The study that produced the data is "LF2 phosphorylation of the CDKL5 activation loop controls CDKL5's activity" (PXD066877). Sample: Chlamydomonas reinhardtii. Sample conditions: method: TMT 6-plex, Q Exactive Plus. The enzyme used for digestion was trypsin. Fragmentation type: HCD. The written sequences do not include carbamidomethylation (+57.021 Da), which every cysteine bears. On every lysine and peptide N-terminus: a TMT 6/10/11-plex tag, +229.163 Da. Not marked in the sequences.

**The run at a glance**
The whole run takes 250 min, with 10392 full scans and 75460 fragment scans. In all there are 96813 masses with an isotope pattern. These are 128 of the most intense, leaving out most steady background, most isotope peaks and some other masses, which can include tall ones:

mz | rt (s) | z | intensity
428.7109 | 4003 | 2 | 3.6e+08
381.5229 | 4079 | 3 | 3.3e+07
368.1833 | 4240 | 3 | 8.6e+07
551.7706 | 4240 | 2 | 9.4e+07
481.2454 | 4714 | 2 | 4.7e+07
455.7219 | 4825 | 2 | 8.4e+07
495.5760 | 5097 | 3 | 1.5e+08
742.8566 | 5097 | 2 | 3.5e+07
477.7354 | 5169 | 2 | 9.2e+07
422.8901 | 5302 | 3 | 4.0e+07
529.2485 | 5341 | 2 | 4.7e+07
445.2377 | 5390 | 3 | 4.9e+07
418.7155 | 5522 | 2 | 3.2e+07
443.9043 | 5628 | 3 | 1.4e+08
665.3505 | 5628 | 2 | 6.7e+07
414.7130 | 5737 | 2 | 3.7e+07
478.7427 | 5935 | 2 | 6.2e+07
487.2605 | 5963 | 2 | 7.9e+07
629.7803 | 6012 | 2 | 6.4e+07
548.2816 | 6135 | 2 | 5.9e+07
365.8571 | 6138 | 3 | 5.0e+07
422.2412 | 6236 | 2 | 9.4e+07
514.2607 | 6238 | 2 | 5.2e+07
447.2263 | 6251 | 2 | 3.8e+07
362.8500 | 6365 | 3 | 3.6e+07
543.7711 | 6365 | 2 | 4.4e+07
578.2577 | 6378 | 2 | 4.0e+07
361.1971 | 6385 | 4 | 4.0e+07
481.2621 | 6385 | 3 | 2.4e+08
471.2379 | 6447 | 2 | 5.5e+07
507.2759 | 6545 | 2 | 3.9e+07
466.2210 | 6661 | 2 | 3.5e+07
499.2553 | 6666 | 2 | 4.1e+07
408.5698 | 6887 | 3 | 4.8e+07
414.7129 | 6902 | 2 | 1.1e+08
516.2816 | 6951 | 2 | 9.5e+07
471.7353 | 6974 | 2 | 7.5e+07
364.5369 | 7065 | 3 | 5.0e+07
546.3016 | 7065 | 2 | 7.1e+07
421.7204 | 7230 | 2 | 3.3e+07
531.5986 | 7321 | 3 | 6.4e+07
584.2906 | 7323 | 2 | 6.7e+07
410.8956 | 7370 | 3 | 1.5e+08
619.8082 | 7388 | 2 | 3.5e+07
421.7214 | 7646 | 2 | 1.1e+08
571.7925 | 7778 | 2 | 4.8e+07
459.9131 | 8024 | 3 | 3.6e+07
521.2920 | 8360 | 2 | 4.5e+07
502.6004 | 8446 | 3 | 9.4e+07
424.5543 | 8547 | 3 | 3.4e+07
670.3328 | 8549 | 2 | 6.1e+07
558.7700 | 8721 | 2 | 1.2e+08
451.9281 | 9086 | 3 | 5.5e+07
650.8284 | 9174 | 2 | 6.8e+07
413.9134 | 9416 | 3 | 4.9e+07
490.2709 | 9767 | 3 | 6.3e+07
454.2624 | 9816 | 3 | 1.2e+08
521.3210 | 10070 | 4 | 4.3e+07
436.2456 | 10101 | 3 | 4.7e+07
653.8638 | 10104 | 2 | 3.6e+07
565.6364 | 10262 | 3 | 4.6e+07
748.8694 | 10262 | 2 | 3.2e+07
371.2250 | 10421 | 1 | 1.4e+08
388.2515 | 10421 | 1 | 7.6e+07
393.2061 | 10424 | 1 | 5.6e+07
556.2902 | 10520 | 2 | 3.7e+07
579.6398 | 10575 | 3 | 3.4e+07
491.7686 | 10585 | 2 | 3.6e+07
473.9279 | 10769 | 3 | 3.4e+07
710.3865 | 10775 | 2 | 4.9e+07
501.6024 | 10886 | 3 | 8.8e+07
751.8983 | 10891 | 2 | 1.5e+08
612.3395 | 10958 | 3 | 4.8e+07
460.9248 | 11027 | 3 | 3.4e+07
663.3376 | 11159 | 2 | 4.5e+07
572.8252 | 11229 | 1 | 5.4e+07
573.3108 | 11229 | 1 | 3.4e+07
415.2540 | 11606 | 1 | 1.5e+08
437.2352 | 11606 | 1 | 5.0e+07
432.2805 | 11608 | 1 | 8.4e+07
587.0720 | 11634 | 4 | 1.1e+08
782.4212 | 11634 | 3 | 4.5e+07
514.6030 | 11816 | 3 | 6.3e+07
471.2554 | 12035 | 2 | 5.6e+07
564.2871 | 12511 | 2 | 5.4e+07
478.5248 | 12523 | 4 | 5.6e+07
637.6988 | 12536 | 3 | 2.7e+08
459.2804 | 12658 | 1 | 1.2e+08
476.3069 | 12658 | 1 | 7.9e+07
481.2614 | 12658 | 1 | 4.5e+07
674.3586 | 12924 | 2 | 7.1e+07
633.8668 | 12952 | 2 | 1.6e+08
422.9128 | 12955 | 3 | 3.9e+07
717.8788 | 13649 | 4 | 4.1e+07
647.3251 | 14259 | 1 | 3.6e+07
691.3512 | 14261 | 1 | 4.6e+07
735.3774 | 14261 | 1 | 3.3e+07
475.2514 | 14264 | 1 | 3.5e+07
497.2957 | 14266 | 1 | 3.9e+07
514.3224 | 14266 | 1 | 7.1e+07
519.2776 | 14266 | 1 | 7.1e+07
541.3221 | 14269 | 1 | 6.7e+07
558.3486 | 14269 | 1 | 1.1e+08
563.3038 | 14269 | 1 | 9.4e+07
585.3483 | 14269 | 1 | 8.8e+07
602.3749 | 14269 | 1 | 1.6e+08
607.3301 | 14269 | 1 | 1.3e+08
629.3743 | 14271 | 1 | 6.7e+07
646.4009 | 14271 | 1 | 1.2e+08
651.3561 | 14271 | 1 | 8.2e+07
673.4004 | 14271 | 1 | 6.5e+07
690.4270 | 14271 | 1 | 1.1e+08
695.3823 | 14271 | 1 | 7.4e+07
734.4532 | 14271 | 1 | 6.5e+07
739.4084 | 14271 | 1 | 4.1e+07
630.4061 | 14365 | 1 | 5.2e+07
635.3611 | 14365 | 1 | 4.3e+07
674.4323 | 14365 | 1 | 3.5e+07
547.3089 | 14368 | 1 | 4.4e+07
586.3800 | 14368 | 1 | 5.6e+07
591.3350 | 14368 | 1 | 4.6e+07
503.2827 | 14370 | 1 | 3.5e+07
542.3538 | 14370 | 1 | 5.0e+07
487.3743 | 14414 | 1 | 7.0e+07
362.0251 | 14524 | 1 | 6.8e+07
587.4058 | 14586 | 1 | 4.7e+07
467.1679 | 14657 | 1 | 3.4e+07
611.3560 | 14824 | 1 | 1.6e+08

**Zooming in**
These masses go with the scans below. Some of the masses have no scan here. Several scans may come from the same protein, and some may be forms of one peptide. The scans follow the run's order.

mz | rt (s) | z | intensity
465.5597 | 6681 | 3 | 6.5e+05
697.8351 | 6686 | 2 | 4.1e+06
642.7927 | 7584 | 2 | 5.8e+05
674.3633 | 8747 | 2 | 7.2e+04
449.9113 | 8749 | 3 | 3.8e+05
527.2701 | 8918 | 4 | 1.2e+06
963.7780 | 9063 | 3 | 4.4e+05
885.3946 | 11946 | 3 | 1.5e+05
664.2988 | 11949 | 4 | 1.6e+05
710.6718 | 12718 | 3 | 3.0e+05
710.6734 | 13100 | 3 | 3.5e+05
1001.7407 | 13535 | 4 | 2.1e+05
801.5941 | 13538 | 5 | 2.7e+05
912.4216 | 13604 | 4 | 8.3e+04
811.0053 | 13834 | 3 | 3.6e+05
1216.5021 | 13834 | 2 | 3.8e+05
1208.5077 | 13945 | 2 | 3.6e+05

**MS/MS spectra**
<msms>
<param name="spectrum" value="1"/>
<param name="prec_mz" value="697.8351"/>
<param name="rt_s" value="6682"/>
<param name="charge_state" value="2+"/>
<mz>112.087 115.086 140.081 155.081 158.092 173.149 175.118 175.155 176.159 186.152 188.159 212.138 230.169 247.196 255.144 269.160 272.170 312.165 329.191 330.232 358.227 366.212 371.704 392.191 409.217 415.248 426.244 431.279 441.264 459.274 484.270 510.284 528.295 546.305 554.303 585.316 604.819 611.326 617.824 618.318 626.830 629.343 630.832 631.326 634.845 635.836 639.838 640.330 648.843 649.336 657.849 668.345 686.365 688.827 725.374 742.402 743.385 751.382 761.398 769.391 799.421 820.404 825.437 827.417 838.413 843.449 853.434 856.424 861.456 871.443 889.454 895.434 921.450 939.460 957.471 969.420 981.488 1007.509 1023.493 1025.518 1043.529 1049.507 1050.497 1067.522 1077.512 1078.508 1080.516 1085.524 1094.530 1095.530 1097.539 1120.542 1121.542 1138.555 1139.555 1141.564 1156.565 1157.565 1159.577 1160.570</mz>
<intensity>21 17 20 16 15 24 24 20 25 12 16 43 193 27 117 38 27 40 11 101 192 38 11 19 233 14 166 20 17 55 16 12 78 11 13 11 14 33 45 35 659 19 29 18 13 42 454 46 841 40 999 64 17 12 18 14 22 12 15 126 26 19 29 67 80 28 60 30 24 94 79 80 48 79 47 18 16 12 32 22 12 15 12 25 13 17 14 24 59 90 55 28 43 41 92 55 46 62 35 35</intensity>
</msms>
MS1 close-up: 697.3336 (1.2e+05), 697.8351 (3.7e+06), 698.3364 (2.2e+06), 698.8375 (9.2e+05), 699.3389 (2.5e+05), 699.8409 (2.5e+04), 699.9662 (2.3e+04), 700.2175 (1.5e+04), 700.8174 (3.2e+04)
Putative IDs: {"QTS[+79.9663]TGGQPGPR": "80%", "QTST[+79.9663]GGQPGPR": "10%", "QT[+79.9663]STGGQPGPR": "5%"}
The doubt is over which residue is modified.
Annotation for the first candidate: 175.118 -> y1, 272.170 -> y2, 329.191 -> y3, 426.244 -> y4, 554.303 -> y5, 611.326 -> y6, 668.345 -> y7, 769.391 -> y8, 358.227 -> b1, 459.274 -> b2, 969.420 -> b7, 158.092 -> y1-17, 255.144 -> y2-17, 312.165 -> y3-17, 409.217 -> y4-17, 751.382 -> y8-18, 838.413 -> y9-98, 939.460 -> y10-98, 441.264 -> b2-18, 528.295 -> b3-98, 629.343 -> b4-98, 686.365 -> b5-98, 743.385 -> b6-98, 871.443 -> b7-98, 1025.518 -> b9-98, 330.232 -> a1, 431.279 -> a2, 648.843 -> precursor-98^2+, 688.827 -> precursor-18^2+, 112.087 -> R-17 immonium, 230.169 -> tag ion

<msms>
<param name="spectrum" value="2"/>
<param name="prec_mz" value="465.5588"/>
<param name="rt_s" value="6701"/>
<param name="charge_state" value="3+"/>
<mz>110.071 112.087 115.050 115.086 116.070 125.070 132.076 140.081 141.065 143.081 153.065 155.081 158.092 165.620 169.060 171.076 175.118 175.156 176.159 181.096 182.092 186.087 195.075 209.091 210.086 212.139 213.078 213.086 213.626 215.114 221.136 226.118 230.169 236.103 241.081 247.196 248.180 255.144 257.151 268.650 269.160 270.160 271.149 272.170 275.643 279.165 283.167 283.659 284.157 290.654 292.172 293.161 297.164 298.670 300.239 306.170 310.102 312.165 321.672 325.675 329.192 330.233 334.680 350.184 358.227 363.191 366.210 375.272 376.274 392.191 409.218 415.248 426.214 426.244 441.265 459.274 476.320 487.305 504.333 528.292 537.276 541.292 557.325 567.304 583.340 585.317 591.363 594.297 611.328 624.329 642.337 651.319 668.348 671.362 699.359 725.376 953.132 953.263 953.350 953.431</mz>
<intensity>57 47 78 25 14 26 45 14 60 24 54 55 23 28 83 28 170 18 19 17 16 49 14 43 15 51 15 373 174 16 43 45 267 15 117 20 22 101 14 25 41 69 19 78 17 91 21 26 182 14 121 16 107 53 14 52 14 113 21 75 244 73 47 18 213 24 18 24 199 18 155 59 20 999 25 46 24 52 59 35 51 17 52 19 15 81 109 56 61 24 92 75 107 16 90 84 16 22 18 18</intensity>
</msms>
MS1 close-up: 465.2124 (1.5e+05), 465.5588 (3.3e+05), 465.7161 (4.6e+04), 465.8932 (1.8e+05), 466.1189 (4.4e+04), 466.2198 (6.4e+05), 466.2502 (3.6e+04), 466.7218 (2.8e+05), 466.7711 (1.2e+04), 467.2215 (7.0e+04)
Putative IDs: {"QTS[+79.9663]TGGQPGPR": "70%", "QTST[+79.9663]GGQPGPR": "20%", "QT[+79.9663]STGGQPGPR": "10%"}
The doubt is over which residue is modified.
Annotation for the first candidate: 175.118 -> y1, 272.170 -> y2, 329.192 -> y3, 426.244 -> y4, 213.626 -> y4^2+, 611.328 -> y6, 668.348 -> y7, 358.227 -> b1, 459.274 -> b2, 158.092 -> y1-17, 255.144 -> y2-17, 312.165 -> y3-17, 409.218 -> y4-17, 537.276 -> y5-17, 594.297 -> y6-17, 651.319 -> y7-17, 441.265 -> b2-18, 528.292 -> b3-98, 330.233 -> a1, 115.050 -> int(GG), 155.081 -> int(PG), 186.087 -> int(GQ), 226.118 -> int(QP), 112.087 -> R-17 immonium, 230.169 -> tag ion

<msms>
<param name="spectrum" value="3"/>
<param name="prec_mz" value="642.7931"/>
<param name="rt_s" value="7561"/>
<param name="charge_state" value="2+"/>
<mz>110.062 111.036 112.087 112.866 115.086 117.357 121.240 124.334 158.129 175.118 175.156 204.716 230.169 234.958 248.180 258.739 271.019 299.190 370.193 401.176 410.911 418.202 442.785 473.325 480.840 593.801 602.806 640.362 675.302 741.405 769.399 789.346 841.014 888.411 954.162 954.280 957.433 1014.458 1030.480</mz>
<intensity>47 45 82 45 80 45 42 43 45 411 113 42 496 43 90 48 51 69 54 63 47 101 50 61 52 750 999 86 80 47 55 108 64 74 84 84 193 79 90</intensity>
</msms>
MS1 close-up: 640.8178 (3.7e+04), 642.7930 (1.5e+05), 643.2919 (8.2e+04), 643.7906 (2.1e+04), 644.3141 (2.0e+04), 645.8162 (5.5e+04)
Putative IDs: {"S[+79.9663]VNGAENER": "99%"}
Annotation: 175.118 -> y1, 418.202 -> y3, 675.302 -> y6, 789.346 -> y7, 888.411 -> y8, 401.176 -> y3-17, 640.362 -> b5-98, 769.399 -> b6-98, 593.801 -> precursor-98^2+, 112.087 -> R-17 immonium, 230.169 -> tag ion

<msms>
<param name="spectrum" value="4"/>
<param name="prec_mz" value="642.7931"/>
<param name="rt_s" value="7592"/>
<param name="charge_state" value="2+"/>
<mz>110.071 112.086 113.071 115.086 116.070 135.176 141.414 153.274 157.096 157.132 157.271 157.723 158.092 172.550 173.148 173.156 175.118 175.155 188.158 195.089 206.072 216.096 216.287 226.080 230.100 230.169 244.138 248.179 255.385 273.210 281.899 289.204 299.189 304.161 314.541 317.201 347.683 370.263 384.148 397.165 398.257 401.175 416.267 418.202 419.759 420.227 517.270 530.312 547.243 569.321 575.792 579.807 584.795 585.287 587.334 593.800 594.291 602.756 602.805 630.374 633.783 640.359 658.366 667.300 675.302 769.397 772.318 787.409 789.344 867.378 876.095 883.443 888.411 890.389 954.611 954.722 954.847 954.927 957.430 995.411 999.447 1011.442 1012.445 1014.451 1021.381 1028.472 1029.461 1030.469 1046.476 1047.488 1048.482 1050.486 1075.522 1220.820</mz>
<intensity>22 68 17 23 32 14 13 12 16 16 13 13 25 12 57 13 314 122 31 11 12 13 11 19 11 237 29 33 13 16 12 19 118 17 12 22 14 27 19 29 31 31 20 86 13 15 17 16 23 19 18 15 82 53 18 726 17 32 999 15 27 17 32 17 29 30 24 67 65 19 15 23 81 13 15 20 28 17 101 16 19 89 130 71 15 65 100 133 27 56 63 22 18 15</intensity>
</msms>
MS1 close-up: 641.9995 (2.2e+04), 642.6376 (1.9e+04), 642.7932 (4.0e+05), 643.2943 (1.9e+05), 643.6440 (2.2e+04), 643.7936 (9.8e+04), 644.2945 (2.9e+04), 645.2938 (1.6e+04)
Same precursor as scan 3. Recurring here: that scan's y1, y3, y6, y7 and y8.
Putative IDs: {"S[+79.9663]VNGAENER": "99%"}
Annotation: 175.118 -> y1, 304.161 -> y2, 418.202 -> y3, 547.243 -> y4, 675.302 -> y6, 789.344 -> y7, 888.411 -> y8, 397.165 -> b1, 667.300 -> b4, 867.378 -> b6, 158.092 -> y1-17, 401.175 -> y3-17, 772.318 -> y7-17, 398.257 -> b2-98, 569.321 -> b4-98, 640.359 -> b5-98, 769.397 -> b6-98, 883.443 -> b7-98, 593.800 -> precursor-98^2+, 633.783 -> precursor-18^2+, 112.086 -> R-17 immonium, 230.169 -> tag ion

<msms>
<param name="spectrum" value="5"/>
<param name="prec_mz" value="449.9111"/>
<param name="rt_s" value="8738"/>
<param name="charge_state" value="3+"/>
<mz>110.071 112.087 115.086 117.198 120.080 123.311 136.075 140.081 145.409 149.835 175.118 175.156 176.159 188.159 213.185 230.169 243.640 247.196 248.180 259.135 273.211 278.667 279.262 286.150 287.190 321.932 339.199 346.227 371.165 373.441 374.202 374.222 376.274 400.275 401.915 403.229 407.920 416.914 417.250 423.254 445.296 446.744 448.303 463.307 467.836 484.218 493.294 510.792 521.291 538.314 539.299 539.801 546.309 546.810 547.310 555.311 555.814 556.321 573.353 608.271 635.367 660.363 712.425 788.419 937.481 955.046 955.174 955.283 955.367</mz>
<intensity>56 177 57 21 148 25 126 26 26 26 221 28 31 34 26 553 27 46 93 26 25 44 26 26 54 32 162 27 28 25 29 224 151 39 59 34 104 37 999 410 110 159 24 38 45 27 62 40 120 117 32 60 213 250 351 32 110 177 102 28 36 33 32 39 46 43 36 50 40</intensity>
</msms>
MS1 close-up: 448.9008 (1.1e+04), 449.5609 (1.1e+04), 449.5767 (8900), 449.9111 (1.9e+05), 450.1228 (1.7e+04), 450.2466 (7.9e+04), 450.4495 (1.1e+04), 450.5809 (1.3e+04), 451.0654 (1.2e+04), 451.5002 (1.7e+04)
Putative IDs: {"GSFRQS[+79.9663]K": "90%"}
Annotation: 376.274 -> y1, 287.190 -> b1, 374.222 -> b2, 521.291 -> b3, 339.199 -> b4^2+, 403.229 -> b5^2+, 445.296 -> y2-98, 573.353 -> y3-98, 660.363 -> b4-17, 788.419 -> b5-17, 346.227 -> a2, 493.294 -> a3, 417.250 -> precursor-98^3+, 112.087 -> R-17 immonium, 120.080 -> F immonium, 230.169 -> tag ion

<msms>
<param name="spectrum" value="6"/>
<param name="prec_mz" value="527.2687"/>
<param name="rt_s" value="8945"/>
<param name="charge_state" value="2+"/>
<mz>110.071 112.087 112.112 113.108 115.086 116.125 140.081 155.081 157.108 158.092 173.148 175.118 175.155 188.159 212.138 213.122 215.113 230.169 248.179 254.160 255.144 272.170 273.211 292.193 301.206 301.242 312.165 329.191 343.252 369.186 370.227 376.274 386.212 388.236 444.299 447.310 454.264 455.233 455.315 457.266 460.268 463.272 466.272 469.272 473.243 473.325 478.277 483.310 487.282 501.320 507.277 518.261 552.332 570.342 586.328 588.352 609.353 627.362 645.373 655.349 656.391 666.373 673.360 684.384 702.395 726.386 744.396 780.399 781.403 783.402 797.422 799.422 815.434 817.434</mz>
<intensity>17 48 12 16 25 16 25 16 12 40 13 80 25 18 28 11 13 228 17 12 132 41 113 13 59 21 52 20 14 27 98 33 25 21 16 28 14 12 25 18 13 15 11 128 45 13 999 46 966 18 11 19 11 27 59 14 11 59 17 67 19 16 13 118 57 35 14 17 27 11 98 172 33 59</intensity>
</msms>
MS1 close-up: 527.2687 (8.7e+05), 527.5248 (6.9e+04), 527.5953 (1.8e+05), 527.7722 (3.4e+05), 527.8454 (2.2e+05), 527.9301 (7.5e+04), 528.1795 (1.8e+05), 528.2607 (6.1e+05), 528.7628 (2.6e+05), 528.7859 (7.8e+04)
Putative IDs: {"AS[+79.9663]ISGGPR": "95%"}
Annotation: 175.118 -> y1, 272.170 -> y2, 329.191 -> y3, 386.212 -> y4, 473.243 -> y5, 586.328 -> y6, 301.206 -> b1, 157.108 -> y1-18, 158.092 -> y1-17, 254.160 -> y2-18, 255.144 -> y2-17, 312.165 -> y3-17, 369.186 -> y4-17, 455.233 -> y5-18, 655.349 -> y7-98, 370.227 -> b2-98, 483.310 -> b3-98, 570.342 -> b4-98, 627.362 -> b5-98, 684.384 -> b6-98, 273.211 -> a1, 478.277 -> precursor-98^2+, 518.261 -> precursor-18^2+, 155.081 -> int(GP), 112.087 -> R-17 immonium, 230.169 -> tag ion

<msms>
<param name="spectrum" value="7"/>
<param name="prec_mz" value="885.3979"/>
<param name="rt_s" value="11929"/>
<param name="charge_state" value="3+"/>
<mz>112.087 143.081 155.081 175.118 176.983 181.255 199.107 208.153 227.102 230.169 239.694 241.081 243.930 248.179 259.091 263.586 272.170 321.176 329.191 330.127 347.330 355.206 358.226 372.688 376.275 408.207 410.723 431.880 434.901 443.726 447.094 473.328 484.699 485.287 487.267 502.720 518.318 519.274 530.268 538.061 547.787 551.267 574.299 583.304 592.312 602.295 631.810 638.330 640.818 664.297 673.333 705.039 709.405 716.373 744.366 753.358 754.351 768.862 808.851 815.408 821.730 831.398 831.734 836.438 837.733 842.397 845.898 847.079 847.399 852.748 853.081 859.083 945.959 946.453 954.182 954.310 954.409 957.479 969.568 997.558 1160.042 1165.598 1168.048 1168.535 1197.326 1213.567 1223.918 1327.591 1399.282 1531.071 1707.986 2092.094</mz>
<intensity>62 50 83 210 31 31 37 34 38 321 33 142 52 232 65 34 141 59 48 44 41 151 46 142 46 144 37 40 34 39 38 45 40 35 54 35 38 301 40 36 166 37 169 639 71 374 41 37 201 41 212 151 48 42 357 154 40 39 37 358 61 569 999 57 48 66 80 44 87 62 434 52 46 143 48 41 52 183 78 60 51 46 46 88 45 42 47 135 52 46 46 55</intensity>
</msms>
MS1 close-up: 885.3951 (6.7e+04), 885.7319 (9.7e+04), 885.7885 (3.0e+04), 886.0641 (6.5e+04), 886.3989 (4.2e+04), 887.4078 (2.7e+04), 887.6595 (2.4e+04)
Putative IDs: {"GAEDAAAAAM[+15.9949]GDDAGPGIES[+79.9663]SRGPR": "50%", "GAEDAAAAAM[+15.9949]GDDAGPGIESS[+79.9663]RGPR": "50%"}
The doubt is over which residue is modified.
Annotation for the first candidate: 175.118 -> y1, 272.170 -> y2, 329.191 -> y3, 485.287 -> y4, 358.226 -> b2, 487.267 -> b3, 602.295 -> b4, 673.333 -> b5, 744.366 -> b6, 815.408 -> b7, 957.479 -> b9, 321.176 -> y6-98^2+, 519.274 -> y10-98^2+, 547.787 -> y11-98^2+, 1165.598 -> y12-98, 583.304 -> y12-98^2+, 640.818 -> y13-98^2+, 1327.591 -> b13-64, 574.299 -> a4, 716.373 -> a6, 112.087 -> R-17 immonium, 230.169 -> tag ion

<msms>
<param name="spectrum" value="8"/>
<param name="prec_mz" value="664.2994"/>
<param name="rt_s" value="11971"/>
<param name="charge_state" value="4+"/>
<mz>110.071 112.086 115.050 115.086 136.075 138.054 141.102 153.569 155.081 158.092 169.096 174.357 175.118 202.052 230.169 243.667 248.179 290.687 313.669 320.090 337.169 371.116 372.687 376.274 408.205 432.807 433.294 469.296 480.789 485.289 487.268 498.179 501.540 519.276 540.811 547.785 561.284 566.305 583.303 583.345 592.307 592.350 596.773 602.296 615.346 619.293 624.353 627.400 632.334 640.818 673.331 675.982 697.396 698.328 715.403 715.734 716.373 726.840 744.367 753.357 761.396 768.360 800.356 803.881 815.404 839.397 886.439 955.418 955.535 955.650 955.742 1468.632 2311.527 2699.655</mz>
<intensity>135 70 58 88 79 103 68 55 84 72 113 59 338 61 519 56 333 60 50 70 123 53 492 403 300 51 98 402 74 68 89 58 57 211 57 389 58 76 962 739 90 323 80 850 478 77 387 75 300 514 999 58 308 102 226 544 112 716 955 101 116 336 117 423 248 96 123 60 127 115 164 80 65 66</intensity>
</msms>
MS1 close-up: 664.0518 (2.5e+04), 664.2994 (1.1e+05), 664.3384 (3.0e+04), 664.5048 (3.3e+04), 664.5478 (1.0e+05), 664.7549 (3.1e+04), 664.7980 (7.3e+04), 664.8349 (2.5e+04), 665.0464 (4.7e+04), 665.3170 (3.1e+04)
Putative IDs: {"GAEDAAAAAM[+15.9949]GDDAGPGIES[+79.9663]SRGPR": "50%", "GAEDAAAAAM[+15.9949]GDDAGPGIESS[+79.9663]RGPR": "45%"}
The doubt is over which residue is modified.
Annotation for the first candidate: 175.118 -> y1, 485.289 -> y4, 596.773 -> y11^2+, 487.268 -> b3, 602.296 -> b4, 673.331 -> b5, 744.367 -> b6, 815.404 -> b7, 886.439 -> b8, 158.092 -> y1-17, 519.276 -> y10-98^2+, 547.785 -> y11-98^2+, 583.303 -> y12-98^2+, 640.818 -> y13-98^2+, 698.328 -> y14-98^2+, 726.840 -> y15-98^2+, 800.356 -> y16-98^2+, 716.373 -> a6, 155.081 -> int(GP), 320.090 -> int(M[+15.9949]GD), 112.086 -> R-17 immonium, 230.169 -> tag ion

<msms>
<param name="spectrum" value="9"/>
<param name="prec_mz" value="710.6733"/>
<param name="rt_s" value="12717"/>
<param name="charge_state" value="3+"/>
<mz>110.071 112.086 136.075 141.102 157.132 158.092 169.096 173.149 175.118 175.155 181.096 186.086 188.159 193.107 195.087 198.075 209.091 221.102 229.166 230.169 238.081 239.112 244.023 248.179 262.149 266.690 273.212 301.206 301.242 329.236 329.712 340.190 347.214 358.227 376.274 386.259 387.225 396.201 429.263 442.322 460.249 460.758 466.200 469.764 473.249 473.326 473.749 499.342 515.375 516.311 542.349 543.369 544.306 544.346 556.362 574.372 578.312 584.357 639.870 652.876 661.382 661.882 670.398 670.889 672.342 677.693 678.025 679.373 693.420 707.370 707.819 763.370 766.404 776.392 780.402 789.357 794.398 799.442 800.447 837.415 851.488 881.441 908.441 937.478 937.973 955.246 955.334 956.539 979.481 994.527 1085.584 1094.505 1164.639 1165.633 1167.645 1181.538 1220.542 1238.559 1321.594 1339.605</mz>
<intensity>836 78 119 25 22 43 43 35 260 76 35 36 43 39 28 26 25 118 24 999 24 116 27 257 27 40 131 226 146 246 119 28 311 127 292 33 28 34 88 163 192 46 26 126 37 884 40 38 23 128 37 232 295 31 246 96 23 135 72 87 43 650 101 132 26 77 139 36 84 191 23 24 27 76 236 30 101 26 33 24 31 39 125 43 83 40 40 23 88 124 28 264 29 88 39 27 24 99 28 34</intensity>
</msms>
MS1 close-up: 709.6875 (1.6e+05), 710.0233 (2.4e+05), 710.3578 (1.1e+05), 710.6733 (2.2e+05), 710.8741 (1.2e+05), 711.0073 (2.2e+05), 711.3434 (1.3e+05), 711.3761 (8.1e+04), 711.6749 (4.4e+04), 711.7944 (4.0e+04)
Putative IDs: {"AGWYSNADSGTHT[+79.9663]PK": "99%"}
Annotation: 376.274 -> y1, 473.326 -> y2, 396.201 -> y4^2+, 301.206 -> b1, 358.227 -> b2, 544.306 -> b3, 707.370 -> b4, 794.398 -> b5, 908.441 -> b6, 979.481 -> b7, 1094.505 -> b8, 1181.538 -> b9, 1238.559 -> b10, 1339.605 -> b11, 556.362 -> y3-98, 693.420 -> y4-98, 347.214 -> y4-98^2+, 851.488 -> y6-98, 469.764 -> y7-98^2+, 776.392 -> b5-18, 1220.542 -> b10-18, 1321.594 -> b11-18, 273.212 -> a1, 516.311 -> a3, 679.373 -> a4, 766.404 -> a5, 158.092 -> int(NA-28), 186.086 -> int(NA), 221.102 -> int(TH-18), 239.112 -> int(TH), 110.071 -> H immonium, 136.075 -> Y immonium, 230.169 -> tag ion

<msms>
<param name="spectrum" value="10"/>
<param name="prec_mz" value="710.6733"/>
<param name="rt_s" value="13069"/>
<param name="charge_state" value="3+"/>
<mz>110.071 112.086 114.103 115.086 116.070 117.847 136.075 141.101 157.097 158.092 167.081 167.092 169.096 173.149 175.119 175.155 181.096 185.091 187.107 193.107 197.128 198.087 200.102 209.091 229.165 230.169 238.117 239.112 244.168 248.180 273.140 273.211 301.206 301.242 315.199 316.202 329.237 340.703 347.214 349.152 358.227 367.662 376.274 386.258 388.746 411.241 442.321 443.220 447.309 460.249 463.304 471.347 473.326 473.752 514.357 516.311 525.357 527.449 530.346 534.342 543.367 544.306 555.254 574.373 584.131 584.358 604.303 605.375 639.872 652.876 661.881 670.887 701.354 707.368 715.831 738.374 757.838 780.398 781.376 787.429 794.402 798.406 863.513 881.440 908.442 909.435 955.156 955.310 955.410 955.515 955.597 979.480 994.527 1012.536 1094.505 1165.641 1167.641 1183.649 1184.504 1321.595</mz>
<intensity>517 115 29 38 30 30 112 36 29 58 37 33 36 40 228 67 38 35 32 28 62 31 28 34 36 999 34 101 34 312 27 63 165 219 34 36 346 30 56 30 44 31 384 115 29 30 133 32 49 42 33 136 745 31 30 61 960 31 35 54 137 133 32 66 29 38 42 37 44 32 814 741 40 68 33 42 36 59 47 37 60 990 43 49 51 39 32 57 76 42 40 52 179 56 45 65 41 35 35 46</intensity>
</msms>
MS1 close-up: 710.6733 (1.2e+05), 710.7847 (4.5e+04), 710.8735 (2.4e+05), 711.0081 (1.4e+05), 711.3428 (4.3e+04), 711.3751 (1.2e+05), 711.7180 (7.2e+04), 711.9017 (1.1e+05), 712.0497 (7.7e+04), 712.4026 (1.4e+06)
Putative IDs: {"AGWYSNADSGT[+79.9663]HTPK": "45%", "AGWYSNADS[+79.9663]GTHTPK": "25%", "AGWYSNADSGTHT[+79.9663]PK": "25%"}
The doubt is over which residue is modified.
Annotation for the first candidate: 376.274 -> y1, 473.326 -> y2, 574.373 -> y3, 301.206 -> b1, 358.227 -> b2, 544.306 -> b3, 707.368 -> b4, 794.402 -> b5, 908.442 -> b6, 979.480 -> b7, 1094.505 -> b8, 347.214 -> y4-18^2+, 1321.595 -> b11-98, 273.211 -> a1, 516.311 -> a3, 110.071 -> H immonium, 136.075 -> Y immonium, 230.169 -> tag ion

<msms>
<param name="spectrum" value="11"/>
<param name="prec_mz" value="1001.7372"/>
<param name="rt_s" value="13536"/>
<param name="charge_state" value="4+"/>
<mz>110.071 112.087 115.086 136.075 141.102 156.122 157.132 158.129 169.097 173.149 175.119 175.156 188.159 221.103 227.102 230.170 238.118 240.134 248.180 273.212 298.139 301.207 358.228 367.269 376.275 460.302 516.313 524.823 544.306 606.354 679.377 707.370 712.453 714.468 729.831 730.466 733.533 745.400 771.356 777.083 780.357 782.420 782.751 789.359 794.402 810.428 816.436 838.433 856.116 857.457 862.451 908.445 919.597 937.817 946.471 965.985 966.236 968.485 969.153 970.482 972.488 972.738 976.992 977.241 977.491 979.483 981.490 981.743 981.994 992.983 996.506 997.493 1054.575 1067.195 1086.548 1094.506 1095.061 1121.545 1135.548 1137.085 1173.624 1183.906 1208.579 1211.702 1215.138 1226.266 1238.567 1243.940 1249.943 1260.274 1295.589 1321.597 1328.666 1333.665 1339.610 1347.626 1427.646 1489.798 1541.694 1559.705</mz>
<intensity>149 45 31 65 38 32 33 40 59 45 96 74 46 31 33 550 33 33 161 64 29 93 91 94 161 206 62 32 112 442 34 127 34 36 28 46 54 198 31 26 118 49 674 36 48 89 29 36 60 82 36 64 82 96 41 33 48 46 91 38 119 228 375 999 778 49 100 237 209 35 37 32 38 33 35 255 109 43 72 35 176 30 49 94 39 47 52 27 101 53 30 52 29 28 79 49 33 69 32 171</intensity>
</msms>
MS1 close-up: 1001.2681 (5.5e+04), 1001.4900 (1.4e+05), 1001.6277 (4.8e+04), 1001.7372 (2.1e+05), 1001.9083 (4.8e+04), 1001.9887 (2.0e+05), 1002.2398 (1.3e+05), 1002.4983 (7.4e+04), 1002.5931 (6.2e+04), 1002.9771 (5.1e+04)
Putative IDs: {"AGWYSNADSGTHT[+79.9663]PKSEADYDYEGEKK isolated at M+1": "95%"}
Annotation: 376.275 -> y1, 733.533 -> y2, 367.269 -> y2^2+, 919.597 -> y4, 460.302 -> y4^2+, 524.823 -> y5^2+, 1211.702 -> y6, 606.354 -> y6^2+, 1489.798 -> y8, 745.400 -> y8^2+, 838.433 -> y10^2+, 946.471 -> y12^2+, 1173.624 -> y14^2+, 782.751 -> y14^3+, 970.482 -> y19^3+, 301.207 -> b1, 358.228 -> b2, 544.306 -> b3, 707.370 -> b4, 794.402 -> b5, 908.445 -> b6, 979.483 -> b7, 1094.506 -> b8, 1238.567 -> b10, 1339.610 -> b11, 1215.138 -> y15-98^2+, 1321.597 -> b11-18, 729.831 -> b12-18^2+, 1559.705 -> b13-98, 780.357 -> b13-98^2+, 1208.579 -> b19-98^2+, 1347.626 -> b21-98^2+, 273.212 -> a1, 516.313 -> a3, 679.377 -> a4, 976.992 -> precursor-98^4+, 857.457 -> int(PKSEAD), 110.071 -> H immonium, 136.075 -> Y immonium, 230.170 -> tag ion, 977.241 -> precursor-98^4+ M+1, 977.491 -> precursor-98^4+ M+2

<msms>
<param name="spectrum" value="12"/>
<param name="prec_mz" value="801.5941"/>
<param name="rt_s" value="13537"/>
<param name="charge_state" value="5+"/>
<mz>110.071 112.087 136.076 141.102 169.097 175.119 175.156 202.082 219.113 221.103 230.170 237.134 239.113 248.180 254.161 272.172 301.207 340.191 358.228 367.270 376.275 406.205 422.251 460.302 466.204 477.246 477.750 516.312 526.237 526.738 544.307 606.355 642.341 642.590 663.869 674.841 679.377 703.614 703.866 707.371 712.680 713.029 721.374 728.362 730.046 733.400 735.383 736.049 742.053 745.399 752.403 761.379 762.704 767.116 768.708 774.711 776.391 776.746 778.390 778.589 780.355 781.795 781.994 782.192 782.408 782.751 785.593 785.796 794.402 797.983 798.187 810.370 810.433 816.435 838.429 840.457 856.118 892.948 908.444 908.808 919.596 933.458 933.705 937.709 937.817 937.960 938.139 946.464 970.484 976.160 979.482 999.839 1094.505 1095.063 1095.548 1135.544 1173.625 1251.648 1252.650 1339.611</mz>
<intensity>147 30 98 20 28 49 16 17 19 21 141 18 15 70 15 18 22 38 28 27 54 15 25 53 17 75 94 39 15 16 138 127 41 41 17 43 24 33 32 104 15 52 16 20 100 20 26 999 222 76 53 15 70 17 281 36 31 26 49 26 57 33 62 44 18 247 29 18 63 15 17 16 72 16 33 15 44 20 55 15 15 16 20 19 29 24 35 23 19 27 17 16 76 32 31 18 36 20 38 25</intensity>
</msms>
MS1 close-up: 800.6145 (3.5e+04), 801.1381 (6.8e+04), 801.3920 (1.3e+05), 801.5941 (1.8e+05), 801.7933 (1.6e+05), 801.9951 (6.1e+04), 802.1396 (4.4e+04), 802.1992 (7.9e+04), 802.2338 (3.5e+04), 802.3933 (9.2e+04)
Putative IDs: {"AGWYSNADSGTHT[+79.9663]PKSEADYDYEGEKK isolated at M+1": "90%"}
Annotation: 376.275 -> y1, 367.270 -> y2^2+, 919.596 -> y4, 460.302 -> y4^2+, 606.355 -> y6^2+, 663.869 -> y7^2+, 745.399 -> y8^2+, 838.429 -> y10^2+, 946.464 -> y12^2+, 1173.625 -> y14^2+, 782.751 -> y14^3+, 970.484 -> y19^3+, 301.207 -> b1, 358.228 -> b2, 544.307 -> b3, 707.371 -> b4, 794.402 -> b5, 908.444 -> b6, 979.482 -> b7, 1094.505 -> b8, 1339.611 -> b11, 937.960 -> y12-17^2+, 776.391 -> b5-18, 780.355 -> b13-98^2+, 516.312 -> a3, 679.377 -> a4, 781.795 -> precursor-98^5+, 797.983 -> precursor-17^5+, 110.071 -> H immonium, 136.076 -> Y immonium, 230.170 -> tag ion, 781.994 -> precursor-98^5+ M+1, 782.192 -> precursor-98^5+ M+2, 798.187 -> precursor-17^5+ M+1

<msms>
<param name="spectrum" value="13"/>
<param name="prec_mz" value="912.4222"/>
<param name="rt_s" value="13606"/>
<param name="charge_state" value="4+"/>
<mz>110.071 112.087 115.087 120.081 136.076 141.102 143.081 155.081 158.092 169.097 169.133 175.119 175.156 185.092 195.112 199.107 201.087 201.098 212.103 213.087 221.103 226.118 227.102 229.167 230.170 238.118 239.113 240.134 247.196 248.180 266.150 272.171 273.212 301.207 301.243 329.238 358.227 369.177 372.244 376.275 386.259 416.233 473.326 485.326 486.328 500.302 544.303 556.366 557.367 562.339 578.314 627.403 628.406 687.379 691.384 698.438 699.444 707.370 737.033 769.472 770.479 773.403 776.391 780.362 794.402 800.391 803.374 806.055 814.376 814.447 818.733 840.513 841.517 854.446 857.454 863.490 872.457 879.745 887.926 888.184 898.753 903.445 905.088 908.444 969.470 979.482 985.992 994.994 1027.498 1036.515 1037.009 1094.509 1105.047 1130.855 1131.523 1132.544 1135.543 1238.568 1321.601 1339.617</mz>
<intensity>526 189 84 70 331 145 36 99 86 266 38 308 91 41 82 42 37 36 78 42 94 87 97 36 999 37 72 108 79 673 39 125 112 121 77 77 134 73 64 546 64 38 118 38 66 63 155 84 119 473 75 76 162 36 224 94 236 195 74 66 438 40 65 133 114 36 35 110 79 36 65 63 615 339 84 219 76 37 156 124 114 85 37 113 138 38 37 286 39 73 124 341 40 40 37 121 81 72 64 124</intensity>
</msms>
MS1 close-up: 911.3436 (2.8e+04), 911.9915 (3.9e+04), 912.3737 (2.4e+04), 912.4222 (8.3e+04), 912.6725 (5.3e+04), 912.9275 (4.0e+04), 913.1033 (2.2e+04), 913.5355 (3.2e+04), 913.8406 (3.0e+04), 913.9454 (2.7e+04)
Putative IDs: {"AGWYSNADSGTHT[+79.9663]PKSEADYDYEGEK isolated at M+1": "95%"}
Annotation: 376.275 -> y1, 562.339 -> y3, 691.384 -> y4, 854.446 -> y5, 969.470 -> y6, 1132.544 -> y7, 994.994 -> y13^2+, 803.374 -> y16^3+, 301.207 -> b1, 358.227 -> b2, 544.303 -> b3, 707.370 -> b4, 794.402 -> b5, 908.444 -> b6, 979.482 -> b7, 1094.509 -> b8, 1238.568 -> b10, 1339.617 -> b11, 985.992 -> y13-18^2+, 1036.515 -> y14-98^2+, 1105.047 -> y15-98^2+, 776.391 -> b5-18, 1321.601 -> b11-18, 780.362 -> b13-98^2+, 273.212 -> a1, 857.454 -> int(PKSEAD), 110.071 -> H immonium, 136.076 -> Y immonium, 230.170 -> tag ion, 1037.009 -> y14-98^2+ M+1

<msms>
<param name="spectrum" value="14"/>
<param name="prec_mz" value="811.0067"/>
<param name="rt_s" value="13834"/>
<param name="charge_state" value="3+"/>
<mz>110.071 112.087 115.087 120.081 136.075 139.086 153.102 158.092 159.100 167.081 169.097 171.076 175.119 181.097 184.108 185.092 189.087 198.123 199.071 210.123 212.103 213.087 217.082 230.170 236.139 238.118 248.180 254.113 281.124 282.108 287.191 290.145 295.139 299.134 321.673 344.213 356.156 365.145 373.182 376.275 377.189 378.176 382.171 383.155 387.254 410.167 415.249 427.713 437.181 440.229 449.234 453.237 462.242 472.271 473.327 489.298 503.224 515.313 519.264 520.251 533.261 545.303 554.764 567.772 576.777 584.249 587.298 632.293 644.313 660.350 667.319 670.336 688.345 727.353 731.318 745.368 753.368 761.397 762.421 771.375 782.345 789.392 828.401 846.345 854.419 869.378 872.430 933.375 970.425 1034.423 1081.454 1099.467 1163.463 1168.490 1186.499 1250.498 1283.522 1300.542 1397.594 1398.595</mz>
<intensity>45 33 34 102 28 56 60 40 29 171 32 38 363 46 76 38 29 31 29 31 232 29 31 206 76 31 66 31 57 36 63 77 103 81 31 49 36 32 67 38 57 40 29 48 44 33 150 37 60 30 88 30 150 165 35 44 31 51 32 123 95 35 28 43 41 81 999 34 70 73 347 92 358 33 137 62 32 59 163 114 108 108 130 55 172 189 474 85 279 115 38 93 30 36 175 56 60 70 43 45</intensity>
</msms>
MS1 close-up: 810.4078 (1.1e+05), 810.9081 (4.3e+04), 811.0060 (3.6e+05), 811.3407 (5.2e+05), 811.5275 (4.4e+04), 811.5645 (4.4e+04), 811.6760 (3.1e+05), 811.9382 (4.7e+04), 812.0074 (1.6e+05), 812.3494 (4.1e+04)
Putative IDs: {"GGAGDTTT[+79.9663]PNSETSDFFM[+15.9949]DR": "98%"}
Annotation: 175.119 -> y1, 290.145 -> y2, 437.181 -> y3, 584.249 -> y4, 731.318 -> y5, 846.345 -> y6, 933.375 -> y7, 1034.423 -> y8, 1163.463 -> y9, 1250.498 -> y10, 287.191 -> b1, 344.213 -> b2, 415.249 -> b3, 472.271 -> b4, 587.298 -> b5, 688.345 -> b6, 789.392 -> b7, 158.092 -> y1-17, 373.182 -> y3-64, 520.251 -> y4-64, 667.319 -> y5-64, 782.345 -> y6-64, 869.378 -> y7-64, 970.425 -> y8-64, 1099.467 -> y9-64, 1186.499 -> y10-64, 1300.542 -> y11-64, 1397.594 -> y12-64, 670.336 -> b6-18, 872.430 -> b8-98, 387.254 -> a3, 660.350 -> a6, 761.397 -> a7, 171.076 -> int(TS-18), 184.108 -> int(PN-28), 189.087 -> int(TS), 199.071 -> int(DT-18), 212.103 -> int(PN), 217.082 -> int(DT), 281.124 -> int(PNS-18), 299.134 -> int(PNS), 112.087 -> R-17 immonium, 120.081 -> F immonium, 230.170 -> tag ion, 1398.595 -> y12-64 M+1

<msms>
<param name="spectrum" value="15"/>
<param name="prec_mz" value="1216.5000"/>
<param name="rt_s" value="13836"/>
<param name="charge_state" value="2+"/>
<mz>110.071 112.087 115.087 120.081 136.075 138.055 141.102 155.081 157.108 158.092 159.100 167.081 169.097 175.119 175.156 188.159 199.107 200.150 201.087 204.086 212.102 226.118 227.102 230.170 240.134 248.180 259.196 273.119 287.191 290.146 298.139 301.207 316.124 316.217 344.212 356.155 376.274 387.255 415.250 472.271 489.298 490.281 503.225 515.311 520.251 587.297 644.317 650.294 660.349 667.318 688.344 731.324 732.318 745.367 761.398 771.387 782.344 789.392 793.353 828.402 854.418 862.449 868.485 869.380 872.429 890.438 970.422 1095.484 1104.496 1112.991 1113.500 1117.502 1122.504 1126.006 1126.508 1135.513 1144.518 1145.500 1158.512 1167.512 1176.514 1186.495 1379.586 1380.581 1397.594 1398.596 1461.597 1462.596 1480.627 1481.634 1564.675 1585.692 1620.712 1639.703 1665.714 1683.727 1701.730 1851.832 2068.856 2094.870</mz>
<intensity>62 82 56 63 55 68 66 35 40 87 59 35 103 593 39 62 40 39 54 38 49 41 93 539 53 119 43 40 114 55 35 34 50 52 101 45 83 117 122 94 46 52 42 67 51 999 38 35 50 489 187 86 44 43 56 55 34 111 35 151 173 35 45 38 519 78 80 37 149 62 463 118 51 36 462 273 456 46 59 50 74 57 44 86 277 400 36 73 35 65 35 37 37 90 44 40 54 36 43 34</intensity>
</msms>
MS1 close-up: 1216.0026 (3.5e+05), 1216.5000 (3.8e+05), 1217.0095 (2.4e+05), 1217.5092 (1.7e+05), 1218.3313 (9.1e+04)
Putative IDs: {"GGAGDTTT[+79.9663]PNSETSDFFM[+15.9949]DR isolated at M+1": "65%", "GGAGDTTTPNS[+79.9663]ETSDFFM[+15.9949]DR isolated at M+1": "20%", "GGAGDTTTPNSETS[+79.9663]DFFM[+15.9949]DR isolated at M+1": "5%"}
The doubt is over which residue is modified.
Annotation for the first candidate: 175.119 -> y1, 290.146 -> y2, 731.324 -> y5, 1461.597 -> y12, 287.191 -> b1, 344.212 -> b2, 415.250 -> b3, 472.271 -> b4, 587.297 -> b5, 688.344 -> b6, 789.392 -> b7, 157.108 -> y1-18, 158.092 -> y1-17, 273.119 -> y2-17, 520.251 -> y4-64, 667.318 -> y5-64, 782.344 -> y6-64, 869.380 -> y7-64, 970.422 -> y8-64, 1186.495 -> y10-64, 1397.594 -> y12-64, 771.387 -> b7-18, 872.429 -> b8-98, 259.196 -> a1, 316.217 -> a2, 387.255 -> a3, 660.349 -> a6, 761.398 -> a7, 112.087 -> R-17 immonium, 120.081 -> F immonium, 230.170 -> tag ion, 1398.596 -> y12-64 M+1, 1462.596 -> y12 M+1

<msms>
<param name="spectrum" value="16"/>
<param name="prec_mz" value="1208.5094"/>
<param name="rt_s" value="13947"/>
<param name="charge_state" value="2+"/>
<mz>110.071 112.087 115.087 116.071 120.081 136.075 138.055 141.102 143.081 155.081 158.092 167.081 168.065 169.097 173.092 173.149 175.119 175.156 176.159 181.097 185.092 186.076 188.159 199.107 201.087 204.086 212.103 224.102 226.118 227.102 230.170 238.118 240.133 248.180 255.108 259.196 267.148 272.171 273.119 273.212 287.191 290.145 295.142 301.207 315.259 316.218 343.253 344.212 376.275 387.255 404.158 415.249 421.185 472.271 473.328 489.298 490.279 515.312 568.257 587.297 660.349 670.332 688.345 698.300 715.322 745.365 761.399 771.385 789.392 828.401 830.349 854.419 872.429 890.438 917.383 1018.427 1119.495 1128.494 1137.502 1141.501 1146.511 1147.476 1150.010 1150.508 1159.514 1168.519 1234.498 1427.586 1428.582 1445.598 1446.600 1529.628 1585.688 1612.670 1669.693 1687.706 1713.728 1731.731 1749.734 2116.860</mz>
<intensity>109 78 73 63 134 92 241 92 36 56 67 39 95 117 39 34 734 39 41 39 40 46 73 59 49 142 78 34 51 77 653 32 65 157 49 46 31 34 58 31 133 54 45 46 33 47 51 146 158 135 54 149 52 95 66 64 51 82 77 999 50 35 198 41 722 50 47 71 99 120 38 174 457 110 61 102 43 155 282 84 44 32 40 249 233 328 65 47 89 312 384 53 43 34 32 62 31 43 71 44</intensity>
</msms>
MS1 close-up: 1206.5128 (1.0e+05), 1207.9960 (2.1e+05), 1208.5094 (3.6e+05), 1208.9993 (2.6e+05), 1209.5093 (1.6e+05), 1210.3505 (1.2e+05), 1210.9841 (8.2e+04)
Putative IDs: {"GGAGDTTT[+79.9663]PNSETSDFFMDR isolated at M+1": "98%"}
Annotation: 175.119 -> y1, 290.145 -> y2, 421.185 -> y3, 568.257 -> y4, 715.322 -> y5, 830.349 -> y6, 917.383 -> y7, 1018.427 -> y8, 1147.476 -> y9, 1234.498 -> y10, 1445.598 -> y12, 287.191 -> b1, 344.212 -> b2, 415.249 -> b3, 472.271 -> b4, 587.297 -> b5, 688.345 -> b6, 789.392 -> b7, 158.092 -> y1-17, 273.119 -> y2-17, 404.158 -> y3-17, 698.300 -> y5-17, 1427.586 -> y12-18, 1428.582 -> y12-17, 670.332 -> b6-18, 771.385 -> b7-18, 872.429 -> b8-98, 259.196 -> a1, 316.218 -> a2, 387.255 -> a3, 660.349 -> a6, 761.399 -> a7, 212.103 -> int(PN), 267.148 -> int(FF-28), 295.142 -> int(FF), 112.087 -> R-17 immonium, 120.081 -> F immonium, 230.170 -> tag ion, 1446.600 -> y12 M+1

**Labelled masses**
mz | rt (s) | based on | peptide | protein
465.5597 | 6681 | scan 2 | QTS[+79.9663]TGGQPGPR (site uncertain) | BOP5
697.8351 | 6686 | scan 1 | QTS[+79.9663]TGGQPGPR (site uncertain) | BOP5
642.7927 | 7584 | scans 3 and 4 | S[+79.9663]VNGAENER | BOP5
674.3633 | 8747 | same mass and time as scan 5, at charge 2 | GSFRQS[+79.9663]K | BOP5
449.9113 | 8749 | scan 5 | GSFRQS[+79.9663]K | BOP5
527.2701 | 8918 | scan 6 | AS[+79.9663]ISGGPR | BOP5
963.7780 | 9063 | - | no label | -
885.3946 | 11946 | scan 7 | GAEDAAAAAM[+15.9949]GDDAGPGIES[+79.9663]SRGPR (site uncertain) | BOP5
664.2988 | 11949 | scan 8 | GAEDAAAAAM[+15.9949]GDDAGPGIES[+79.9663]SRGPR (site uncertain) | BOP5
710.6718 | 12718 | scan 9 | AGWYSNADSGTHT[+79.9663]PK | BOP5
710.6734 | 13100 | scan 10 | AGWYSNADSGT[+79.9663]HTPK (site uncertain) | BOP5
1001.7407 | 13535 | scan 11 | AGWYSNADSGTHT[+79.9663]PKSEADYDYEGEKK isolated at M+1 | BOP5
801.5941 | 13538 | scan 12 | AGWYSNADSGTHT[+79.9663]PKSEADYDYEGEKK isolated at M+1 | BOP5
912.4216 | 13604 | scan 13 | AGWYSNADSGTHT[+79.9663]PKSEADYDYEGEK isolated at M+1 | BOP5
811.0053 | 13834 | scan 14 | GGAGDTTT[+79.9663]PNSETSDFFM[+15.9949]DR | BOP5
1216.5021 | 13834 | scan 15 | GGAGDTTT[+79.9663]PNSETSDFFM[+15.9949]DR isolated at M+1 (site uncertain) | BOP5
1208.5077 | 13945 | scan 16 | GGAGDTTT[+79.9663]PNSETSDFFMDR isolated at M+1 | BOP5

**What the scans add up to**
- Scans 1, 2, 3, 4, 5, 6, 7, 8, 9, 10, 11, 12, 13, 14, 15 and 16: 9 peptides of Dynein axonemal intermediate chain 4 (BOP5, Q5XPS1). These scans cover residues 37-62, 68-76, 101-120, 129-155 and 161-185 of its 1057 residues.